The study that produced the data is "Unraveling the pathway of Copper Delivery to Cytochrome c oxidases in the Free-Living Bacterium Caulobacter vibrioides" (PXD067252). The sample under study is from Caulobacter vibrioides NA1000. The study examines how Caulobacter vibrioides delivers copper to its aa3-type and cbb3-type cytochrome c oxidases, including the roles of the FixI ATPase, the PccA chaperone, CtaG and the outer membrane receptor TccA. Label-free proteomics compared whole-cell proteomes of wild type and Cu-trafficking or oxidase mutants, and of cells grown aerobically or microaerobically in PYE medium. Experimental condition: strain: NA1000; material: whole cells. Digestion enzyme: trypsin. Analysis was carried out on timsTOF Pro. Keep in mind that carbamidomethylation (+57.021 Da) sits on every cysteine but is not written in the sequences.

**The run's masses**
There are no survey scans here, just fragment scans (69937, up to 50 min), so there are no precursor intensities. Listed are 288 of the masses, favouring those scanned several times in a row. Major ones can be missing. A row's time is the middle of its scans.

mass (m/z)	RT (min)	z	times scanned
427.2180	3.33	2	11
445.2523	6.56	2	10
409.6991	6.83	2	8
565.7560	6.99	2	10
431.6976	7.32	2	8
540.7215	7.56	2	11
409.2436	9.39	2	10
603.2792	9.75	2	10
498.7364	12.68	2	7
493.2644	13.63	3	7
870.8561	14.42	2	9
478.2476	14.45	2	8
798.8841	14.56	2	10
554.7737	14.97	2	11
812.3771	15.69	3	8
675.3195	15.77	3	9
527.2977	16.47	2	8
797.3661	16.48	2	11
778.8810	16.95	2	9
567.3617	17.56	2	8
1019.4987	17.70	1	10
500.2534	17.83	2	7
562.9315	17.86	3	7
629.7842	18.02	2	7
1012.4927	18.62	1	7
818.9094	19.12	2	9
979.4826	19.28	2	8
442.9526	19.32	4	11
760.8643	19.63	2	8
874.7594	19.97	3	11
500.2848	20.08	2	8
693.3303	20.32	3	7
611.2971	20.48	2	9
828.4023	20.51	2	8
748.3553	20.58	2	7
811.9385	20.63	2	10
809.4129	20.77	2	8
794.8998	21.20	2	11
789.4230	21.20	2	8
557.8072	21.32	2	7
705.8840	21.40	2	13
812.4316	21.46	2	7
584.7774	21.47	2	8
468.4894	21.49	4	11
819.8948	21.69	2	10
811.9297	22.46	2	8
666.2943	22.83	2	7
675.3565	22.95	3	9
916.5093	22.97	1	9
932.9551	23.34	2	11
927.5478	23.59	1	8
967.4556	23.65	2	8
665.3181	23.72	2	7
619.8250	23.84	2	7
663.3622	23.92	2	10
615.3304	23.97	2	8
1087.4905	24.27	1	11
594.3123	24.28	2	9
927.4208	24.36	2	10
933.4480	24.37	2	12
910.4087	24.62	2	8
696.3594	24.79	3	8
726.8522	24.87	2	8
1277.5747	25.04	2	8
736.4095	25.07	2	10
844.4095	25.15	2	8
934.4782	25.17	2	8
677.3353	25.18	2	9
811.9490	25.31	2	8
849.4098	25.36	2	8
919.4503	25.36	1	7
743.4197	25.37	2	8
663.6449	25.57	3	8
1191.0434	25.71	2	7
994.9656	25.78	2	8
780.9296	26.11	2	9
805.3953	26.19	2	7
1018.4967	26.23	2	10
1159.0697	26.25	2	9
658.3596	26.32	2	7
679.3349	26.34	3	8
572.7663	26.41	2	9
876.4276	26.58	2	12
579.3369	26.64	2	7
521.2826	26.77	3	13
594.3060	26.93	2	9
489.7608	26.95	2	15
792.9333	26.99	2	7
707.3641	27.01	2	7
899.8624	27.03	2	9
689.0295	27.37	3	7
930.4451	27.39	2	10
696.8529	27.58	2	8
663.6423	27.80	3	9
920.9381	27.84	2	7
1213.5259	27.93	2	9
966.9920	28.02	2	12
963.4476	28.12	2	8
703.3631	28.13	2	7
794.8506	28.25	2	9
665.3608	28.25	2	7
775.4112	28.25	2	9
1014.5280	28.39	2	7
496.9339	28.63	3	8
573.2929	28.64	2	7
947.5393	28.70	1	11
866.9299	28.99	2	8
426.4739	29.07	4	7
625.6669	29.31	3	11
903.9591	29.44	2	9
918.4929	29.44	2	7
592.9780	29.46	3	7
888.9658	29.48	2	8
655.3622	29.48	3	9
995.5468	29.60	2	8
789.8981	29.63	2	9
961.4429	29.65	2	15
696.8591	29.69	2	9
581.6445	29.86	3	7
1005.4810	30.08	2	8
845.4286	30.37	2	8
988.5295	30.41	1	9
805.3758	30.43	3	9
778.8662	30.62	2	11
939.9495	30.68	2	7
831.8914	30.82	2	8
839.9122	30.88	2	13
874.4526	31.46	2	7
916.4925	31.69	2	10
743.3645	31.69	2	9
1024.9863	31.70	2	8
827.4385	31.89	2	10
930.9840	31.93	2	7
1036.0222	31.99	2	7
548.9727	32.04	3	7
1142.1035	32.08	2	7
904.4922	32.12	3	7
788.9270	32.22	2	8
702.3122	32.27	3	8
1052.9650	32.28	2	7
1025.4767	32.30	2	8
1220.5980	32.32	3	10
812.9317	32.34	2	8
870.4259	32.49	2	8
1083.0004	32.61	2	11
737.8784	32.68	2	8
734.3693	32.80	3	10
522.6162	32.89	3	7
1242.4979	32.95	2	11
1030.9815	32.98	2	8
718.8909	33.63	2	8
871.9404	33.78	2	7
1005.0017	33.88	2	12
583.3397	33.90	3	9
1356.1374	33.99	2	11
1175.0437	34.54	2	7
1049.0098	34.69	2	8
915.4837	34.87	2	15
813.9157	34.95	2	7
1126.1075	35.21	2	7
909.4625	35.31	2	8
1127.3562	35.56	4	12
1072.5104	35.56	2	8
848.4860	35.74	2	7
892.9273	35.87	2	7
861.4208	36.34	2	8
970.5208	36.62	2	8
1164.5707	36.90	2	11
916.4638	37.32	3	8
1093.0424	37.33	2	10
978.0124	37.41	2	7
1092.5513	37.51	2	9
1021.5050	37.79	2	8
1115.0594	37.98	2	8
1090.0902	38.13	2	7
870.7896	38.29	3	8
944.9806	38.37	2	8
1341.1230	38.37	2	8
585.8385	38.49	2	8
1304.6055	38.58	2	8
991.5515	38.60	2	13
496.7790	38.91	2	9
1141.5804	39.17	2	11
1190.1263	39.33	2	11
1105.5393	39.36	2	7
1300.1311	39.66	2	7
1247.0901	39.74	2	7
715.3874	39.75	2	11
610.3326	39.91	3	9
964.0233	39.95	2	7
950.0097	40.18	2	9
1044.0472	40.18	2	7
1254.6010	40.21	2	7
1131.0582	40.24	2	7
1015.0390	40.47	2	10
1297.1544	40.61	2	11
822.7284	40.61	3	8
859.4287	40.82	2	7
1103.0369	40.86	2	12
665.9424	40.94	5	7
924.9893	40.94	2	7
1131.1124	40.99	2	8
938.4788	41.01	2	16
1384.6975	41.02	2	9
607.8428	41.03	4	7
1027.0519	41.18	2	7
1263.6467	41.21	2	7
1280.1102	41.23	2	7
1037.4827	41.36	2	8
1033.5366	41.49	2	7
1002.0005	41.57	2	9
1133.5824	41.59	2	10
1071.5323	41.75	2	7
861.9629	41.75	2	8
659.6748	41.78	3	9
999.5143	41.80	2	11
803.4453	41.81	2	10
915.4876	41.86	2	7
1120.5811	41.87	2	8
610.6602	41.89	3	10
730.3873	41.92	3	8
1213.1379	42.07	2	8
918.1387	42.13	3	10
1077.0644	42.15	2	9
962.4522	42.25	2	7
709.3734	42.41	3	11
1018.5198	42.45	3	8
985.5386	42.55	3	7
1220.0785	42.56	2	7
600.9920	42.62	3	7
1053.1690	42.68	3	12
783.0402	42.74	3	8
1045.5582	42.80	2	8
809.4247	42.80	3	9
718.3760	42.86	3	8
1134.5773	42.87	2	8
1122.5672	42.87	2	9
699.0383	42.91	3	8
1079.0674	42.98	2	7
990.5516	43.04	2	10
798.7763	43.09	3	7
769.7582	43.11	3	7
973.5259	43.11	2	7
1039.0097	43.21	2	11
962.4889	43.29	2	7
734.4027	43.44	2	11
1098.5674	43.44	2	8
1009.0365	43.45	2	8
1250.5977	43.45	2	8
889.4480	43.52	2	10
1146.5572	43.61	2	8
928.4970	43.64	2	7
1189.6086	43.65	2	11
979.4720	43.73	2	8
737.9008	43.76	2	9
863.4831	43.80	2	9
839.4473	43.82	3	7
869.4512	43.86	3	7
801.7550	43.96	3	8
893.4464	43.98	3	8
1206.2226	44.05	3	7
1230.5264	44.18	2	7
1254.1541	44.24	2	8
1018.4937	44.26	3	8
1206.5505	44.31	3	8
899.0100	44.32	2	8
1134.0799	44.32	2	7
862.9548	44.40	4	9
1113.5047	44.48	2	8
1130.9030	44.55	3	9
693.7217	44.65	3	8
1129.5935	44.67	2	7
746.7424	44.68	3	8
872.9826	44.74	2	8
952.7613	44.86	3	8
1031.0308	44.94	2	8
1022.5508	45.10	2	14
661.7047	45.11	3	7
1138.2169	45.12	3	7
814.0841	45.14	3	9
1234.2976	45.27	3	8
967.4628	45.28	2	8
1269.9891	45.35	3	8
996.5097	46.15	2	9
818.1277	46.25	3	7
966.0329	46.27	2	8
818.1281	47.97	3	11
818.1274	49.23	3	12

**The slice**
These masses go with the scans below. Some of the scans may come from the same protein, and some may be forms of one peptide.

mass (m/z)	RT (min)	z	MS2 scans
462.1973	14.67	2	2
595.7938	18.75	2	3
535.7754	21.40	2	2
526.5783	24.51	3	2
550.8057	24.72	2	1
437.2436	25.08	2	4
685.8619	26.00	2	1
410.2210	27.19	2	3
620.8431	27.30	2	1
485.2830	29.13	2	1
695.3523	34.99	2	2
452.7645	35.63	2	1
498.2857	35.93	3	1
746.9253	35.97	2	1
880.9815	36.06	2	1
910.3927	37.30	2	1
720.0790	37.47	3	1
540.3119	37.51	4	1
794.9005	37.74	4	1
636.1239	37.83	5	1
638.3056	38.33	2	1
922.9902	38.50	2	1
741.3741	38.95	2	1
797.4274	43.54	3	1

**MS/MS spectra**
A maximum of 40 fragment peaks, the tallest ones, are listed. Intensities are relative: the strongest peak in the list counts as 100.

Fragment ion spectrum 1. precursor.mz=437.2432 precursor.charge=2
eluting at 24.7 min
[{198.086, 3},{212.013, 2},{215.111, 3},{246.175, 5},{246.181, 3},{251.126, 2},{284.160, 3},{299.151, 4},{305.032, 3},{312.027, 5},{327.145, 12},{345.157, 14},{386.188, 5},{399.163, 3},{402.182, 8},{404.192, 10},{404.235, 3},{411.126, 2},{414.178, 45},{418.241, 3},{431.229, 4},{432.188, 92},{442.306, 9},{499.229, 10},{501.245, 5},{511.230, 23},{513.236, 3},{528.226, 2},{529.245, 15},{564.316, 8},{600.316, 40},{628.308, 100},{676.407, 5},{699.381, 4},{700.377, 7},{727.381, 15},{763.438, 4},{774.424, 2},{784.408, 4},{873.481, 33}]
What each peak is:
ion	m/z
b2	198.09
y2	246.18
internal SPV	284.16
b3-H2O	327.15
b3	345.16
a4	404.19
b4-H2O	414.18
internal FSPV	431.23
b4	432.19
y4	442.31
a5	501.25
b5-H2O	511.23
b5	529.25
a6	600.32
b6	628.31
y6	676.41
a7	699.38
b7	727.38
precursor	873.48
Best candidate: QS(-18.01)FSPVVK
Estimated confidence: 50%
From: DegP/HtrA-family serine protease (CCNA_01341, A0A0H3C696), if the peptide is right

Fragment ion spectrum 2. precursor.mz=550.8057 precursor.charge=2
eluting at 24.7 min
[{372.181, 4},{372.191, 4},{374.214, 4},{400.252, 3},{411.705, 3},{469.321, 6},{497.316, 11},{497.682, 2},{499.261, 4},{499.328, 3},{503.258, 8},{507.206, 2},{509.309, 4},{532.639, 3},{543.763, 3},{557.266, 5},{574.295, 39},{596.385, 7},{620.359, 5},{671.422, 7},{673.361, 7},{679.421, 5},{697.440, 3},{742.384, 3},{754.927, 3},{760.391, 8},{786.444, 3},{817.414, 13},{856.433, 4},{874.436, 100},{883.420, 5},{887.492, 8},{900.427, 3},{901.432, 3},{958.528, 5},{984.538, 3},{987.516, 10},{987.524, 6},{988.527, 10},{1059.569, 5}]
What each peak is:
ion	m/z
y8-NH3++	372.19
y4	374.21
y5	503.26
b6-H2O	509.31
y6-NH3	557.27
y6	574.30
y7	673.36
y8-H2O	742.38
y8	760.39
y9	817.41
y10-H2O	856.43
y10	874.44
y11	987.52
Best candidate: IIGGSVAEAAGR
Estimated confidence: 99%
From: histidine kinase (CCNA_00623, A0A0H3C466)

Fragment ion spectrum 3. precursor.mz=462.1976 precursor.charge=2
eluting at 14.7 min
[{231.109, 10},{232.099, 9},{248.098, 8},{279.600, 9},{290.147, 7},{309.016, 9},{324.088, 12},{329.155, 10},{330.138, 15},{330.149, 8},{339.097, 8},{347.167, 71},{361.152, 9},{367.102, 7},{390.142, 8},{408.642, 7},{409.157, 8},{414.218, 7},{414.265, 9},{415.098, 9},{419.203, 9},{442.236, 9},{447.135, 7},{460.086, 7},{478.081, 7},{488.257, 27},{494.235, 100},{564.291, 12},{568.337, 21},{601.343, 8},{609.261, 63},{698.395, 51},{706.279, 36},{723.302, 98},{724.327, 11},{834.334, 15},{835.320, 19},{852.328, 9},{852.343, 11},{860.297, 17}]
What each peak is:
ion	m/z
y2	290.15
y3-H2O	329.16
y3-NH3	330.14
y3	347.17
y4	494.24
y5	609.26
y6-NH3	706.28
y6	723.30
y7-H2O	834.33
y7-NH3	835.32
y7	852.34
Best candidate: AENDFGDR
Estimated confidence: 99%
From: MA superfamily peptidase (CCNA_01122, A0A0H3C6I6)

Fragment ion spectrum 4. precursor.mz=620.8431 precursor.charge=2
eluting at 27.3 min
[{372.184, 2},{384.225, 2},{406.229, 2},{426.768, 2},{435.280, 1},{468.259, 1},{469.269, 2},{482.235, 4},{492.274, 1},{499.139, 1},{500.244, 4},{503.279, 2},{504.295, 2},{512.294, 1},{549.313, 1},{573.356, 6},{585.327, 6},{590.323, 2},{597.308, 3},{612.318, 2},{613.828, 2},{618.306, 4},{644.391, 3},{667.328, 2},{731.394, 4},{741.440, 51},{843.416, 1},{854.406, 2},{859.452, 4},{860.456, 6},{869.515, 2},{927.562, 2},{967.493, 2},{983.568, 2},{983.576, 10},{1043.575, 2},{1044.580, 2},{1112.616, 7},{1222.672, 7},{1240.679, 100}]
What each peak is:
ion	m/z
internal EGGK	372.18
internal PAWL	468.26
b6-H2O	482.24
b6	500.24
y4	573.36
y11++	585.33
b7	597.31
y5	644.39
y6	741.44
b9	854.41
b10	967.49
y9	983.58
y10	1112.62
precursor	1240.68
Best candidate: AGEGGKPAWLVR
Estimated confidence: 99%
From: Heme chaperone-apocytochrome heme-lyase (CCNA_02848, A0A0H3CBM0)

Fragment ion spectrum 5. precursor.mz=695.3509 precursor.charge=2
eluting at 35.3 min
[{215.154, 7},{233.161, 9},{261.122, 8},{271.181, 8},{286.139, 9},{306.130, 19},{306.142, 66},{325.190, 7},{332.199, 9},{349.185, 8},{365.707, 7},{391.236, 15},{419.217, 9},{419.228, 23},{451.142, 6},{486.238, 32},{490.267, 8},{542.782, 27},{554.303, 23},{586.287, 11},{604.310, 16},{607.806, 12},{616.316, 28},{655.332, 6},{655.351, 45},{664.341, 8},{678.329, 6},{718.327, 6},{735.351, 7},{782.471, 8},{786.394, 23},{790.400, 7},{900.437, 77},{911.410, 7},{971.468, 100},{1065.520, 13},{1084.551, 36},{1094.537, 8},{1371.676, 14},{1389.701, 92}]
What each peak is:
ion	m/z
y2-NH3	271.18
b3	306.14
internal AFL	332.20
a4	391.24
b4	419.23
y8++	486.24
b5	490.27
y9++	542.78
y4	554.30
b6-H2O	586.29
b6	604.31
y10-NH3++	607.81
y10++	616.32
y5	655.35
b7-NH3	718.33
b7	735.35
y6	786.39
y7	900.44
y8	971.47
y9	1084.55
precursor	1389.70
Best candidate: SAFLANMTHELR
Estimated confidence: 99%
From: histidine kinase (CCNA_00623, A0A0H3C466)

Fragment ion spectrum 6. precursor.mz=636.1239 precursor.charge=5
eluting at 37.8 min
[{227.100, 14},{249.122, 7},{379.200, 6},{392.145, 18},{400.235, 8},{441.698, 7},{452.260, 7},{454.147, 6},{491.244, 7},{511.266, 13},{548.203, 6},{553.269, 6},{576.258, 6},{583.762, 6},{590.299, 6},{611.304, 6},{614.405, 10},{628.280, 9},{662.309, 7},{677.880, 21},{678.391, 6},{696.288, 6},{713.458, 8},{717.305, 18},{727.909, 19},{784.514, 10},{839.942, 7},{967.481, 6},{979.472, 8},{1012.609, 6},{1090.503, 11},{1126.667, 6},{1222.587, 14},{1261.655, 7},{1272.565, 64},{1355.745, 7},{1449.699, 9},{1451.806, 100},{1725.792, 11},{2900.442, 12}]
What each peak is:
ion	m/z
a2	249.12
b3	392.15
y12+++	452.26
y5	614.41
y12++	677.88
y6	713.46
y7	784.51
y26+++	967.48
y10	1126.67
y13	1451.81
b15	1725.79
y26	2900.44
Best candidate: FEDLSVDHEGKEIPEPPMVDQAVRPLTK
Estimated confidence: 90%
From: DNA recombination protein RmuC homolog (CCNA_00272, A0A0H3C465)

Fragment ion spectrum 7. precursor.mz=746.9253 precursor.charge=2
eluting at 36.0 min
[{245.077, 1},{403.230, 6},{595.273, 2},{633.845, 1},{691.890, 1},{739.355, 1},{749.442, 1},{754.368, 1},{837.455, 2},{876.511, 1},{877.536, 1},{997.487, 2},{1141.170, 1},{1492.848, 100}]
What each peak is:
ion	m/z
y3	403.23
y11++	633.85
y9	997.49
precursor	1492.85
Best candidate: LILRPPADVDLDR
Estimated confidence: 90%
From: Ribosomal-protein-alanine acetyltransferase (CCNA_00329, A0A0H3C6J1)

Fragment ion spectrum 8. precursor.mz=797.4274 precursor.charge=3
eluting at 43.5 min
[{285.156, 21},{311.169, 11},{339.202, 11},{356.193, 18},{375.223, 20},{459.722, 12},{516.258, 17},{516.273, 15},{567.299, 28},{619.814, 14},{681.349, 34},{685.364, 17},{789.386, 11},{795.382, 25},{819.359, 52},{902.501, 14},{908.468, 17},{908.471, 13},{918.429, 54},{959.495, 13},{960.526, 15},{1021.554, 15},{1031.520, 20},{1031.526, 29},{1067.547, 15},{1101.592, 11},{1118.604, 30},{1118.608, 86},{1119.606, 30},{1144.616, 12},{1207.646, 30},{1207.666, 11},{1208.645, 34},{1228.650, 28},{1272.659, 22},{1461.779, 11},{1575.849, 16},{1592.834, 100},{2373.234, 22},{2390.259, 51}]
What each peak is:
ion	m/z
internal LQP	339.20
b8++	459.72
b9++	516.26
y5	567.30
y6	681.35
b12++	685.36
y7	795.38
b7	819.36
y8	908.47
b8	918.43
y9	1021.55
b9	1031.52
y10-NH3	1101.59
y10	1118.61
y10 13C	1119.61
b10	1144.62
y11-H2O	1228.65
b11	1272.66
precursor	2390.26
Best candidate: DRFEEAAVLLQPLLNNPHASR
Estimated confidence: 99%
From: MA superfamily peptidase (CCNA_01122, A0A0H3C6I6)

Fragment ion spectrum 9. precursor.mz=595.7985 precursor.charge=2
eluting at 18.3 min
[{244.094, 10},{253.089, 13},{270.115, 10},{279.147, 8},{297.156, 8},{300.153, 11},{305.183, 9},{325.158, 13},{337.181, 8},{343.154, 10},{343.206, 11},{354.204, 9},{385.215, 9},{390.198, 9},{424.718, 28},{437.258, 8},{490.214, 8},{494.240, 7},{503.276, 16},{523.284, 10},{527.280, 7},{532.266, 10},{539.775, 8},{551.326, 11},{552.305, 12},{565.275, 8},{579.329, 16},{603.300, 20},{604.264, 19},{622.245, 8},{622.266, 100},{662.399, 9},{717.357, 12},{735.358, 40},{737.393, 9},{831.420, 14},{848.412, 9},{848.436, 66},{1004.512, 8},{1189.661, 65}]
What each peak is:
ion	m/z
b3	244.09
y2-NH3	253.09
y2	270.12
b4	343.15
y7++	424.72
internal TNHH	490.21
b6-H2O	551.33
y5-H2O	604.26
y5	622.27
y6-H2O	717.36
y6	735.36
y7-NH3	831.42
y7	848.44
y9	1004.51
Best candidate: ADGVIITNHHN
Estimated confidence: 99%
From: DegP/HtrA-family serine protease (CCNA_01341, A0A0H3C696)

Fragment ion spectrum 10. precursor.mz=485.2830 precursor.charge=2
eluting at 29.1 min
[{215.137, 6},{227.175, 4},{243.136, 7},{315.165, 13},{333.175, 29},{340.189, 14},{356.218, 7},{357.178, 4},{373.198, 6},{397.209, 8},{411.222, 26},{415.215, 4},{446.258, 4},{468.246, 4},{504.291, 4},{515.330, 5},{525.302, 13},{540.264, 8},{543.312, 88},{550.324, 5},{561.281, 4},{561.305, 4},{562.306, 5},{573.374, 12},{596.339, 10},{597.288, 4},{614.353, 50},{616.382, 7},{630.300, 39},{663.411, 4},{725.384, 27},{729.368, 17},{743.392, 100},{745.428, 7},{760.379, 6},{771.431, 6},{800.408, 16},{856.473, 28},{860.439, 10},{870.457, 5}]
What each peak is:
ion	m/z
b2	227.18
y3-H2O	315.17
y3	333.18
b3	356.22
internal PIEG	397.21
internal LEAP	411.22
y4	446.26
y5-H2O	525.30
y5	543.31
y6-H2O	596.34
y6	614.35
y7-H2O	725.38
y7	743.39
y8	856.47
Best candidate: LLEAPIEGK
Estimated confidence: 99%
From: Heme chaperone-apocytochrome heme-lyase (CCNA_02848, A0A0H3CBM0)

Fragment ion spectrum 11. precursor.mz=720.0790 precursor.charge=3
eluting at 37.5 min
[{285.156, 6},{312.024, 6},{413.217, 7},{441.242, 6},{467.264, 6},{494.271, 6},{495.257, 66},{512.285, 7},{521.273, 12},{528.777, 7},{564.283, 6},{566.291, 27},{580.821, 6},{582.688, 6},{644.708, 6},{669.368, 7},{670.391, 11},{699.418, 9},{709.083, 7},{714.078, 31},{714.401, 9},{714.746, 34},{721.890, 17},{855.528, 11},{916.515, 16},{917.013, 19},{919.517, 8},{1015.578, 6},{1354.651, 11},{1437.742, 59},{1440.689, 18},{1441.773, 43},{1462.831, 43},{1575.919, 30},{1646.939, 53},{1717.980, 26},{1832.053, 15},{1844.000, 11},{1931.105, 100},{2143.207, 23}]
What each peak is:
ion	m/z
internal VNA	285.16
b4	441.24
b5-H2O	494.27
b5-NH3	495.26
b5	512.29
b6-NH3	566.29
y6	699.42
precursor-H2O+++	714.08
precursor-NH3+++	714.40
b15-NH3++	721.89
y7	855.53
y18++	916.52
y18++ 13C	917.01
b18-H2O++	919.52
y20++	1015.58
y14	1462.83
y15	1575.92
y16	1646.94
y17	1717.98
y18	1832.05
y19	1931.11
Best candidate: QVVNAALGGGHSIVRPWLGVK
Estimated confidence: 90%
From: DegP/HtrA-family serine protease (CCNA_01341, A0A0H3C696)

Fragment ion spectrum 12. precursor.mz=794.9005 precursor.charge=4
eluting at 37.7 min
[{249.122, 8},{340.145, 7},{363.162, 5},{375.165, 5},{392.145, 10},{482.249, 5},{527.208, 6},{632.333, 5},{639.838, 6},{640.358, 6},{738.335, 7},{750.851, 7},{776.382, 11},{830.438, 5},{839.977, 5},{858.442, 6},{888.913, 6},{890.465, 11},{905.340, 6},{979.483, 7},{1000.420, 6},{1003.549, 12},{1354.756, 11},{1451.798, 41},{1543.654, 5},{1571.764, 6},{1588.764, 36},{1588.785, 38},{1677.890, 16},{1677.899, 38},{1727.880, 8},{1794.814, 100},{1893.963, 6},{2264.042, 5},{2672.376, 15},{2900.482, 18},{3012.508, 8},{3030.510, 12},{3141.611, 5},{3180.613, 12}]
The same neutral mass as scan 6, in a different charge state and at about the same time. The peaks in common include scan 6's b3, y13 and y26.
What each peak is:
ion	m/z
a2	249.12
b3	392.15
y15-H2O++	830.44
y12	1354.76
y13	1451.80
y15	1677.90
y24	2672.38
y26	2900.48
b27-H2O	3012.51
b27	3030.51
Best candidate: FEDLSVDHEGKEIPEPPMVDQAVRPLTK
Estimated confidence: 90%
From: DNA recombination protein RmuC homolog (CCNA_00272, A0A0H3C465)

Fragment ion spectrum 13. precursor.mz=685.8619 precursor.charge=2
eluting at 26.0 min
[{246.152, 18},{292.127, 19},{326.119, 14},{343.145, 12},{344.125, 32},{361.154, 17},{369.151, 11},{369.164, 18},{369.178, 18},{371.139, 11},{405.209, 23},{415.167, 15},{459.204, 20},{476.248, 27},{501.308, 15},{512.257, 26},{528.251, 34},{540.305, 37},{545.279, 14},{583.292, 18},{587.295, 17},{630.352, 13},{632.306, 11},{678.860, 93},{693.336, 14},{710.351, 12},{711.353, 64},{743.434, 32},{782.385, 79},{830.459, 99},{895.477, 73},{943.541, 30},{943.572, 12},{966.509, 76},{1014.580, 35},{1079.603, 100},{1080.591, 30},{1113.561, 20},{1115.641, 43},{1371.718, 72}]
What each peak is:
ion	m/z
y2	246.15
b2	292.13
b3	405.21
b4	476.25
y4	512.26
y10++	540.31
y5	583.29
y6-H2O	693.34
y6	711.35
y7	782.39
y8	895.48
y9	966.51
y10	1079.60
Best candidate: YQLALAQAHEAR
Estimated confidence: 99%
From: histidine kinase (CCNA_00623, A0A0H3C466)

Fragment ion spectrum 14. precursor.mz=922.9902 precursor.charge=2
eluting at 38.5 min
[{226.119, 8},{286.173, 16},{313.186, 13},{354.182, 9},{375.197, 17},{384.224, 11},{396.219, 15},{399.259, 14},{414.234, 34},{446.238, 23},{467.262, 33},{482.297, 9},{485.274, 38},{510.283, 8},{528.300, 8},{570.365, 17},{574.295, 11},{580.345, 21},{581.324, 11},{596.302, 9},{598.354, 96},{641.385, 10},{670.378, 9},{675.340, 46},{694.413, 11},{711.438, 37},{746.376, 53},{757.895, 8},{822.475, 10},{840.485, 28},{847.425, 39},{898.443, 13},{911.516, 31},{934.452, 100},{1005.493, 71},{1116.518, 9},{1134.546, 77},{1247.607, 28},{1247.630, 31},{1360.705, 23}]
What each peak is:
ion	m/z
internal ITA	286.17
b3	313.19
y3	375.20
b4-H2O	396.22
internal ITAL	399.26
b4	414.23
y4	446.24
b5-H2O	467.26
b5	485.27
y5	574.30
b6-H2O	580.35
b6-NH3	581.32
b6	598.35
y6	675.34
b7-NH3	694.41
b7	711.44
y7	746.38
y15-H2O++	757.90
b8-H2O	822.48
b8	840.49
y8	847.43
b9	911.52
y9	934.45
y10	1005.49
y11-H2O	1116.52
y11	1134.55
y12	1247.63
y13	1360.71
Best candidate: AQITALLEASTATQAEAR
Estimated confidence: 99%
From: DNA recombination protein RmuC homolog (CCNA_00272, A0A0H3C465)

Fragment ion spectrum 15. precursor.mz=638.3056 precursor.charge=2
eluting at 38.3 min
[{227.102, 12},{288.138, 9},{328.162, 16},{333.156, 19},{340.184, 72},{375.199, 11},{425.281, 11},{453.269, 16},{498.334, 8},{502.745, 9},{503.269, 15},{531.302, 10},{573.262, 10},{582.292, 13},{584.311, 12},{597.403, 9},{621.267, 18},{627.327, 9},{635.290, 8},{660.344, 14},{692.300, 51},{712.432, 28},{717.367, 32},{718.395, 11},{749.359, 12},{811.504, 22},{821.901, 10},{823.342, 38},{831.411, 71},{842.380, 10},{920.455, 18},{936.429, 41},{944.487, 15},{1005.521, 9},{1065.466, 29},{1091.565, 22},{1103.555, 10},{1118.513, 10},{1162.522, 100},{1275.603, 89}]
What each peak is:
ion	m/z
internal PE	227.10
b3	340.18
b4	453.27
b5	584.31
y5	621.27
y6	692.30
y7	823.34
y8	936.43
y9	1065.47
y10	1162.52
precursor	1275.60
Best candidate: LPELMAEAMDR
Estimated confidence: 99%
From: DNA recombination protein RmuC homolog (CCNA_00272, A0A0H3C465)
Likely also present: RPGAPPAATGEVVDVLPLR, charge 3, m/z 639.03; its peaks: y5 597.40, y6 712.43, b8 718.40, y7 811.50

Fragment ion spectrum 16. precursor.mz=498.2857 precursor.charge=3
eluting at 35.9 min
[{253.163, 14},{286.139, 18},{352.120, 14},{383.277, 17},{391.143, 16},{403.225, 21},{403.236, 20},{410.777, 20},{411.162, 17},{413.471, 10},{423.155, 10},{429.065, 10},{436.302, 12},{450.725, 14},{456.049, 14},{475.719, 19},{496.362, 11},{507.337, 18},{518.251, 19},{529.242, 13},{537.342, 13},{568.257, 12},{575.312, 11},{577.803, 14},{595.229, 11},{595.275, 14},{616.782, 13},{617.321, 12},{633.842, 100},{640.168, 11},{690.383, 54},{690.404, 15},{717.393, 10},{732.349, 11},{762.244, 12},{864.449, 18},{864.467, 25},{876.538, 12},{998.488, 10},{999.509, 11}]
What each peak is:
ion	m/z
internal ADV	286.14
internal ILR	383.28
y3	403.23
y8++	450.73
b4	496.36
y4	518.25
y5	617.32
y11++	633.84
y12++	690.38
y6	732.35
b8	876.54
Best candidate: LILRPPADVDLDR
Estimated confidence: 99%
From: Ribosomal-protein-alanine acetyltransferase (CCNA_00329, A0A0H3C6J1)

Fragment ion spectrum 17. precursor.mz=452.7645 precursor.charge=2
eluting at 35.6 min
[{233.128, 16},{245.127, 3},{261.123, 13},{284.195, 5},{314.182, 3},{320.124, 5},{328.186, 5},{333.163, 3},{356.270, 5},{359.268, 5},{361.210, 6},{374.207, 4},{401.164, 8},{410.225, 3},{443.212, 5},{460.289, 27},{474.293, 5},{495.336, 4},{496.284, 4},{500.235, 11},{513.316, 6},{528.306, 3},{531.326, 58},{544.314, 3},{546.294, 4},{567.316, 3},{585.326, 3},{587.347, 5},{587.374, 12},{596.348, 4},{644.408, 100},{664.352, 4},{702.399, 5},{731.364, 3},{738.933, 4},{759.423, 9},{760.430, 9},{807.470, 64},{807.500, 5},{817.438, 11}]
What each peak is:
ion	m/z
a2	233.13
y2-NH3	245.13
b2	261.12
internal LAV	284.20
b3	374.21
y4	460.29
y5-H2O	513.32
y5	531.33
b5	544.31
y6	644.41
y7	807.47
Best candidate: PYLAVVSR
Estimated confidence: 99%
From: histidine kinase (CCNA_00623, A0A0H3C466)

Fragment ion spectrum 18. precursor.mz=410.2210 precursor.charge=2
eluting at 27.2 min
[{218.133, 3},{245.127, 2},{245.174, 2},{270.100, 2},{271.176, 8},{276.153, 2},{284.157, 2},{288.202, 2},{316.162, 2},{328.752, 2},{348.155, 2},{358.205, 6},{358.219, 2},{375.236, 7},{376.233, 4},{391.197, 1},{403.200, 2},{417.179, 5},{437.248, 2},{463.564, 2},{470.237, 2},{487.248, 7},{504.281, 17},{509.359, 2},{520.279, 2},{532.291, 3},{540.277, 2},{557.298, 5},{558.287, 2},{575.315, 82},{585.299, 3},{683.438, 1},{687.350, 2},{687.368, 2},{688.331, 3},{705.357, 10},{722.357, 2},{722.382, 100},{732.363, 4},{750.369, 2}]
What each peak is:
ion	m/z
b2	245.13
y2-NH3	271.18
y2	288.20
b3	316.16
internal FAE	348.16
y3-NH3	358.21
y3	375.24
y4-NH3	487.25
y4	504.28
y5-H2O	557.30
y5-NH3	558.29
y5	575.32
y6-NH3	705.36
y6	722.38
Best candidate: PFAESLR
Estimated confidence: 99%
From: Heme chaperone-apocytochrome heme-lyase (CCNA_02848, A0A0H3CBM0)

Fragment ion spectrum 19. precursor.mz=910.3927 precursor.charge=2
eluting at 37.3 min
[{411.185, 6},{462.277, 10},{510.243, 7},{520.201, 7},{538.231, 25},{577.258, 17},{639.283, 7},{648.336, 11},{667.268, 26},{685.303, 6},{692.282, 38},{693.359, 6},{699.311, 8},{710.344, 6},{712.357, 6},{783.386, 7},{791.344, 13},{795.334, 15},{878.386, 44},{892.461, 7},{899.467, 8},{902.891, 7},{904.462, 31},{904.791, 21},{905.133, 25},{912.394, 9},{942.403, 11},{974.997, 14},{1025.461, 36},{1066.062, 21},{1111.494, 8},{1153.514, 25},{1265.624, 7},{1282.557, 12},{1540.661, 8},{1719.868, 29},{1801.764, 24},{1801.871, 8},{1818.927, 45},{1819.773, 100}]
What each peak is:
ion	m/z
internal DFQE	520.20
b4	538.23
y5	577.26
b5	667.27
y6	692.28
y7	791.34
b6	795.33
y8	878.39
b7	942.40
y9	1025.46
y10	1153.51
y11	1282.56
y13-NH3	1540.66
precursor	1819.77
Best candidate: FDFQEQFSVDSEEGR
Estimated confidence: 99%
From: DNA recombination protein RmuC homolog (CCNA_00272, A0A0H3C465)

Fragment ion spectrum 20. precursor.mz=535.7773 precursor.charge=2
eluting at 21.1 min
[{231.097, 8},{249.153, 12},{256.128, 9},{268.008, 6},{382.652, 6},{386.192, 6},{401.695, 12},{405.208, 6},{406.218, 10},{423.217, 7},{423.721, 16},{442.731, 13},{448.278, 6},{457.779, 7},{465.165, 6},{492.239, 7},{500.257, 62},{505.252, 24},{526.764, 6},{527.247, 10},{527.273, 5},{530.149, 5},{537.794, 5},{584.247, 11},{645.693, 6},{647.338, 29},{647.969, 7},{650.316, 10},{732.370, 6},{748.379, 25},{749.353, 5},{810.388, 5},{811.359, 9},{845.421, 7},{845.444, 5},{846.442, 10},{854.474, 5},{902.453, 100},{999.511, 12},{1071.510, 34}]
What each peak is:
ion	m/z
internal ET	231.10
internal GPT	256.13
y3	405.21
y7++	423.22
y8-H2O++	442.73
y9++	500.26
precursor-H2O++	526.76
precursor-NH3++	527.27
y5	647.34
y6	748.38
y7	845.44
y8	902.45
y9	999.51
Best candidate: APGPTLETER
Estimated confidence: 99%
From: Ribosomal-protein-alanine acetyltransferase (CCNA_00329, A0A0H3C6J1)

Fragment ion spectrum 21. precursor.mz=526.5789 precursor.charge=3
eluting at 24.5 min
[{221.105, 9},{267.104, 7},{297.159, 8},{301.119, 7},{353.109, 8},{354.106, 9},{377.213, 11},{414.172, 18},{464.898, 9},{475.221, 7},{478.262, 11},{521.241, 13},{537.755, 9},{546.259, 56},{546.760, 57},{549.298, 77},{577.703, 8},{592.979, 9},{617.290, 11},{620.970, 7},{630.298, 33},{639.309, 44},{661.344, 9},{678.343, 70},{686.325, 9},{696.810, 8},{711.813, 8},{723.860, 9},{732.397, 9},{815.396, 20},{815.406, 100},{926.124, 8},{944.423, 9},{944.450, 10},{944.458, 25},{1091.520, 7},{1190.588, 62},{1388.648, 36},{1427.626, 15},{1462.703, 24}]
What each peak is: no ion series assigned
Best candidate: unassigned

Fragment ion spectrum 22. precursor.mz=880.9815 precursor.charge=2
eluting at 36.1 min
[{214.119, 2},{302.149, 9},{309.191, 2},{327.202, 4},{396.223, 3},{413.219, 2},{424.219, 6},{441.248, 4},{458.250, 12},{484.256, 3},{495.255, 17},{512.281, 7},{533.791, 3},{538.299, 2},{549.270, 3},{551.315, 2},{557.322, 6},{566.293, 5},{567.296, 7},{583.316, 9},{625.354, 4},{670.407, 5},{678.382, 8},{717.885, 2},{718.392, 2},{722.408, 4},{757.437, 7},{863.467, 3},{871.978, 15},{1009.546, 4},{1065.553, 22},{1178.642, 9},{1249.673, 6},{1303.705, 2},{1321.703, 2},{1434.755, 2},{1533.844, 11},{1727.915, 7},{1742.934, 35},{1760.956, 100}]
Against scan 11, this peptide measures about 397.27 Da lighter. Shared peaks include scan 11's b4 and b5. Shifted by that mass: scan 11's y6 to 302.15 (y2 here), y7 to 458.25 (y3 here), y14 to 1065.55 (y10 here), y15 to 1178.64 (y11 here), y16 to 1249.67 (y12 here).
What each peak is:
ion	m/z
internal VN	214.12
y2	302.15
b3-H2O	309.19
b3	327.20
b4-NH3	424.22
b4	441.25
y3	458.25
b5-NH3	495.26
b5	512.28
y4	557.32
b6-NH3	566.29
b6	583.32
y12++	625.35
y5	670.41
b7-H2O	678.38
y14++	717.89
y14++ 13C	718.39
y6	757.44
precursor-H2O++	871.98
y10	1065.55
y11	1178.64
y12	1249.67
b14	1303.71
y14	1434.76
y15	1533.84
precursor	1760.96
Best candidate: QVVNAALGGGHSIVRPW
Estimated confidence: 99%
From: DegP/HtrA-family serine protease (CCNA_01341, A0A0H3C696)

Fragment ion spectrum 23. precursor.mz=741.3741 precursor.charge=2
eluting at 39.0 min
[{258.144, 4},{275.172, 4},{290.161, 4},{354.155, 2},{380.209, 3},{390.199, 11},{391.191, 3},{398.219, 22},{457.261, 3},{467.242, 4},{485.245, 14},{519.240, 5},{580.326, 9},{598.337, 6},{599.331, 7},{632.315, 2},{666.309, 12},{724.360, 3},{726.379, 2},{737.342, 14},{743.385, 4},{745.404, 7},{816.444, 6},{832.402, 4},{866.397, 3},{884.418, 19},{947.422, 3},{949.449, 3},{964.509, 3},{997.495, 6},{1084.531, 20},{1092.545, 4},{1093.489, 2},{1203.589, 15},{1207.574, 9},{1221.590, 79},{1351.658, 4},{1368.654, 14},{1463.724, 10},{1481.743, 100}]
What each peak is:
ion	m/z
y2-NH3	258.14
y2	275.17
b3-H2O	380.21
y3	390.20
b3	398.22
b4-H2O	467.24
b4	485.25
y4	519.24
b5-H2O	580.33
b5	598.34
y5	666.31
y6	737.34
b6	745.40
b7	816.44
y7-H2O	866.40
y7	884.42
y8	997.50
y9	1084.53
b9	1092.55
y10-H2O	1203.59
b10	1207.57
y10	1221.59
y11	1368.65
precursor	1481.74
Best candidate: LFHSLFAFEDQK
Estimated confidence: 99%
From: enoyl-CoA hydratase (CCNA_00006, A0A0H3C490)

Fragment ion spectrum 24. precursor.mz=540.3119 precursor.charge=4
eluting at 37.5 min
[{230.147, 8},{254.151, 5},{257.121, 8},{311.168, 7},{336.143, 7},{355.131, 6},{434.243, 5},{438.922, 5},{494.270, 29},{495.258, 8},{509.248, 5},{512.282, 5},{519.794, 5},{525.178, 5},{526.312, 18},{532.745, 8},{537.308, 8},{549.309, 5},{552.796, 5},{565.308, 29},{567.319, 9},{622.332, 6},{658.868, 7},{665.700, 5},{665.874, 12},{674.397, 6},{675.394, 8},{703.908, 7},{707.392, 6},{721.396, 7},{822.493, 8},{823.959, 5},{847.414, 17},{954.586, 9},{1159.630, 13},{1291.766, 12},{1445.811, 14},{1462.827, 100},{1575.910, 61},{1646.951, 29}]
The same neutral mass as scan 11, at another charge and at about the same time. Shared peaks include that scan's b5, y14, y15 and y16.
What each peak is:
ion	m/z
b5-H2O	494.27
b5-NH3	495.26
b5	512.28
b6-H2O	565.31
y8	954.59
y11	1291.77
y14-NH3	1445.81
y14	1462.83
y15	1575.91
y16	1646.95
Best candidate: QVVNAALGGGHSIVRPWLGVK
Estimated confidence: 90%
From: DegP/HtrA-family serine protease (CCNA_01341, A0A0H3C696)

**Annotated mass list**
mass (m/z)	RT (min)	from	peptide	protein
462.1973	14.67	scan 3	AENDFGDR	MA superfamily peptidase (A0A0H3C6I6)
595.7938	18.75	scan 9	ADGVIITNHHN	DegP/HtrA-family serine protease (A0A0H3C696)
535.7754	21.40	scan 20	APGPTLETER	Ribosomal-protein-alanine acetyltransferase (A0A0H3C6J1)
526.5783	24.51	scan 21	unlabelled	-
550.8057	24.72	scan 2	IIGGSVAEAAGR	histidine kinase (A0A0H3C466)
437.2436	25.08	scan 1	QS(-18.01)FSPVVK (only a guess)	DegP/HtrA-family serine protease (A0A0H3C696), if the peptide is right
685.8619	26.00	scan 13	YQLALAQAHEAR	histidine kinase (A0A0H3C466)
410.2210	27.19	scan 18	PFAESLR	Heme chaperone-apocytochrome heme-lyase (A0A0H3CBM0)
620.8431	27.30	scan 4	AGEGGKPAWLVR	Heme chaperone-apocytochrome heme-lyase (A0A0H3CBM0)
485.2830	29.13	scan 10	LLEAPIEGK	Heme chaperone-apocytochrome heme-lyase (A0A0H3CBM0)
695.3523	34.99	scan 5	SAFLANMTHELR	histidine kinase (A0A0H3C466)
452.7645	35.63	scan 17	PYLAVVSR	histidine kinase (A0A0H3C466)
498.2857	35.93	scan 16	LILRPPADVDLDR	Ribosomal-protein-alanine acetyltransferase (A0A0H3C6J1)
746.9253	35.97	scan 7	LILRPPADVDLDR	Ribosomal-protein-alanine acetyltransferase (A0A0H3C6J1)
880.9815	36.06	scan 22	QVVNAALGGGHSIVRPW	DegP/HtrA-family serine protease (A0A0H3C696)
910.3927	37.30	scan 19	FDFQEQFSVDSEEGR	DNA recombination protein RmuC homolog (A0A0H3C465)
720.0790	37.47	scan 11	QVVNAALGGGHSIVRPWLGVK	DegP/HtrA-family serine protease (A0A0H3C696)
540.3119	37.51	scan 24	QVVNAALGGGHSIVRPWLGVK	DegP/HtrA-family serine protease (A0A0H3C696)
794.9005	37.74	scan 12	FEDLSVDHEGKEIPEPPMVDQAVRPLTK	DNA recombination protein RmuC homolog (A0A0H3C465)
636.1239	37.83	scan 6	FEDLSVDHEGKEIPEPPMVDQAVRPLTK	DNA recombination protein RmuC homolog (A0A0H3C465)
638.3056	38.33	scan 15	LPELMAEAMDR	DNA recombination protein RmuC homolog (A0A0H3C465)
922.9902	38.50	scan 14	AQITALLEASTATQAEAR	DNA recombination protein RmuC homolog (A0A0H3C465)
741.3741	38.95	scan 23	LFHSLFAFEDQK	enoyl-CoA hydratase (A0A0H3C490)
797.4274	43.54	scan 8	DRFEEAAVLLQPLLNNPHASR	MA superfamily peptidase (A0A0H3C6I6)

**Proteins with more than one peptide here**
- Scans 2, 5, 13 and 17: 4 peptides of histidine kinase (CCNA_00623, A0A0H3C466). These scans cover residues 123-134, 214-225, 372-383 and 685-692 of its 735 residues.
- Scans 3 and 8: 2 peptides of MA superfamily peptidase (CCNA_01122, A0A0H3C6I6). These scans cover residues 340-347 and 458-478 of its 511 residues.
- Scans 4, 10 and 18: 3 peptides of Heme chaperone-apocytochrome heme-lyase (CCNA_02848, A0A0H3CBM0). These scans cover residues 150-158, 478-484 and 606-617 of its 660 residues.
- Scans 6, 12, 14, 15 and 19: 4 peptides of DNA recombination protein RmuC homolog (CCNA_00272, A0A0H3C465). These scans cover residues 135-152, 186-200, 291-301 and 384-411 of its 429 residues.
- Scans 7, 16 and 20: 2 peptides of Ribosomal-protein-alanine acetyltransferase (CCNA_00329, A0A0H3C6J1). These scans cover residues 4-26 of its 182 residues.
- Scans 9, 11, 22 and 24: 3 peptides of DegP/HtrA-family serine protease (CCNA_01341, A0A0H3C696). These scans cover residues 106-116 and 260-280 of its 472 residues. Scan 1 may belong here too.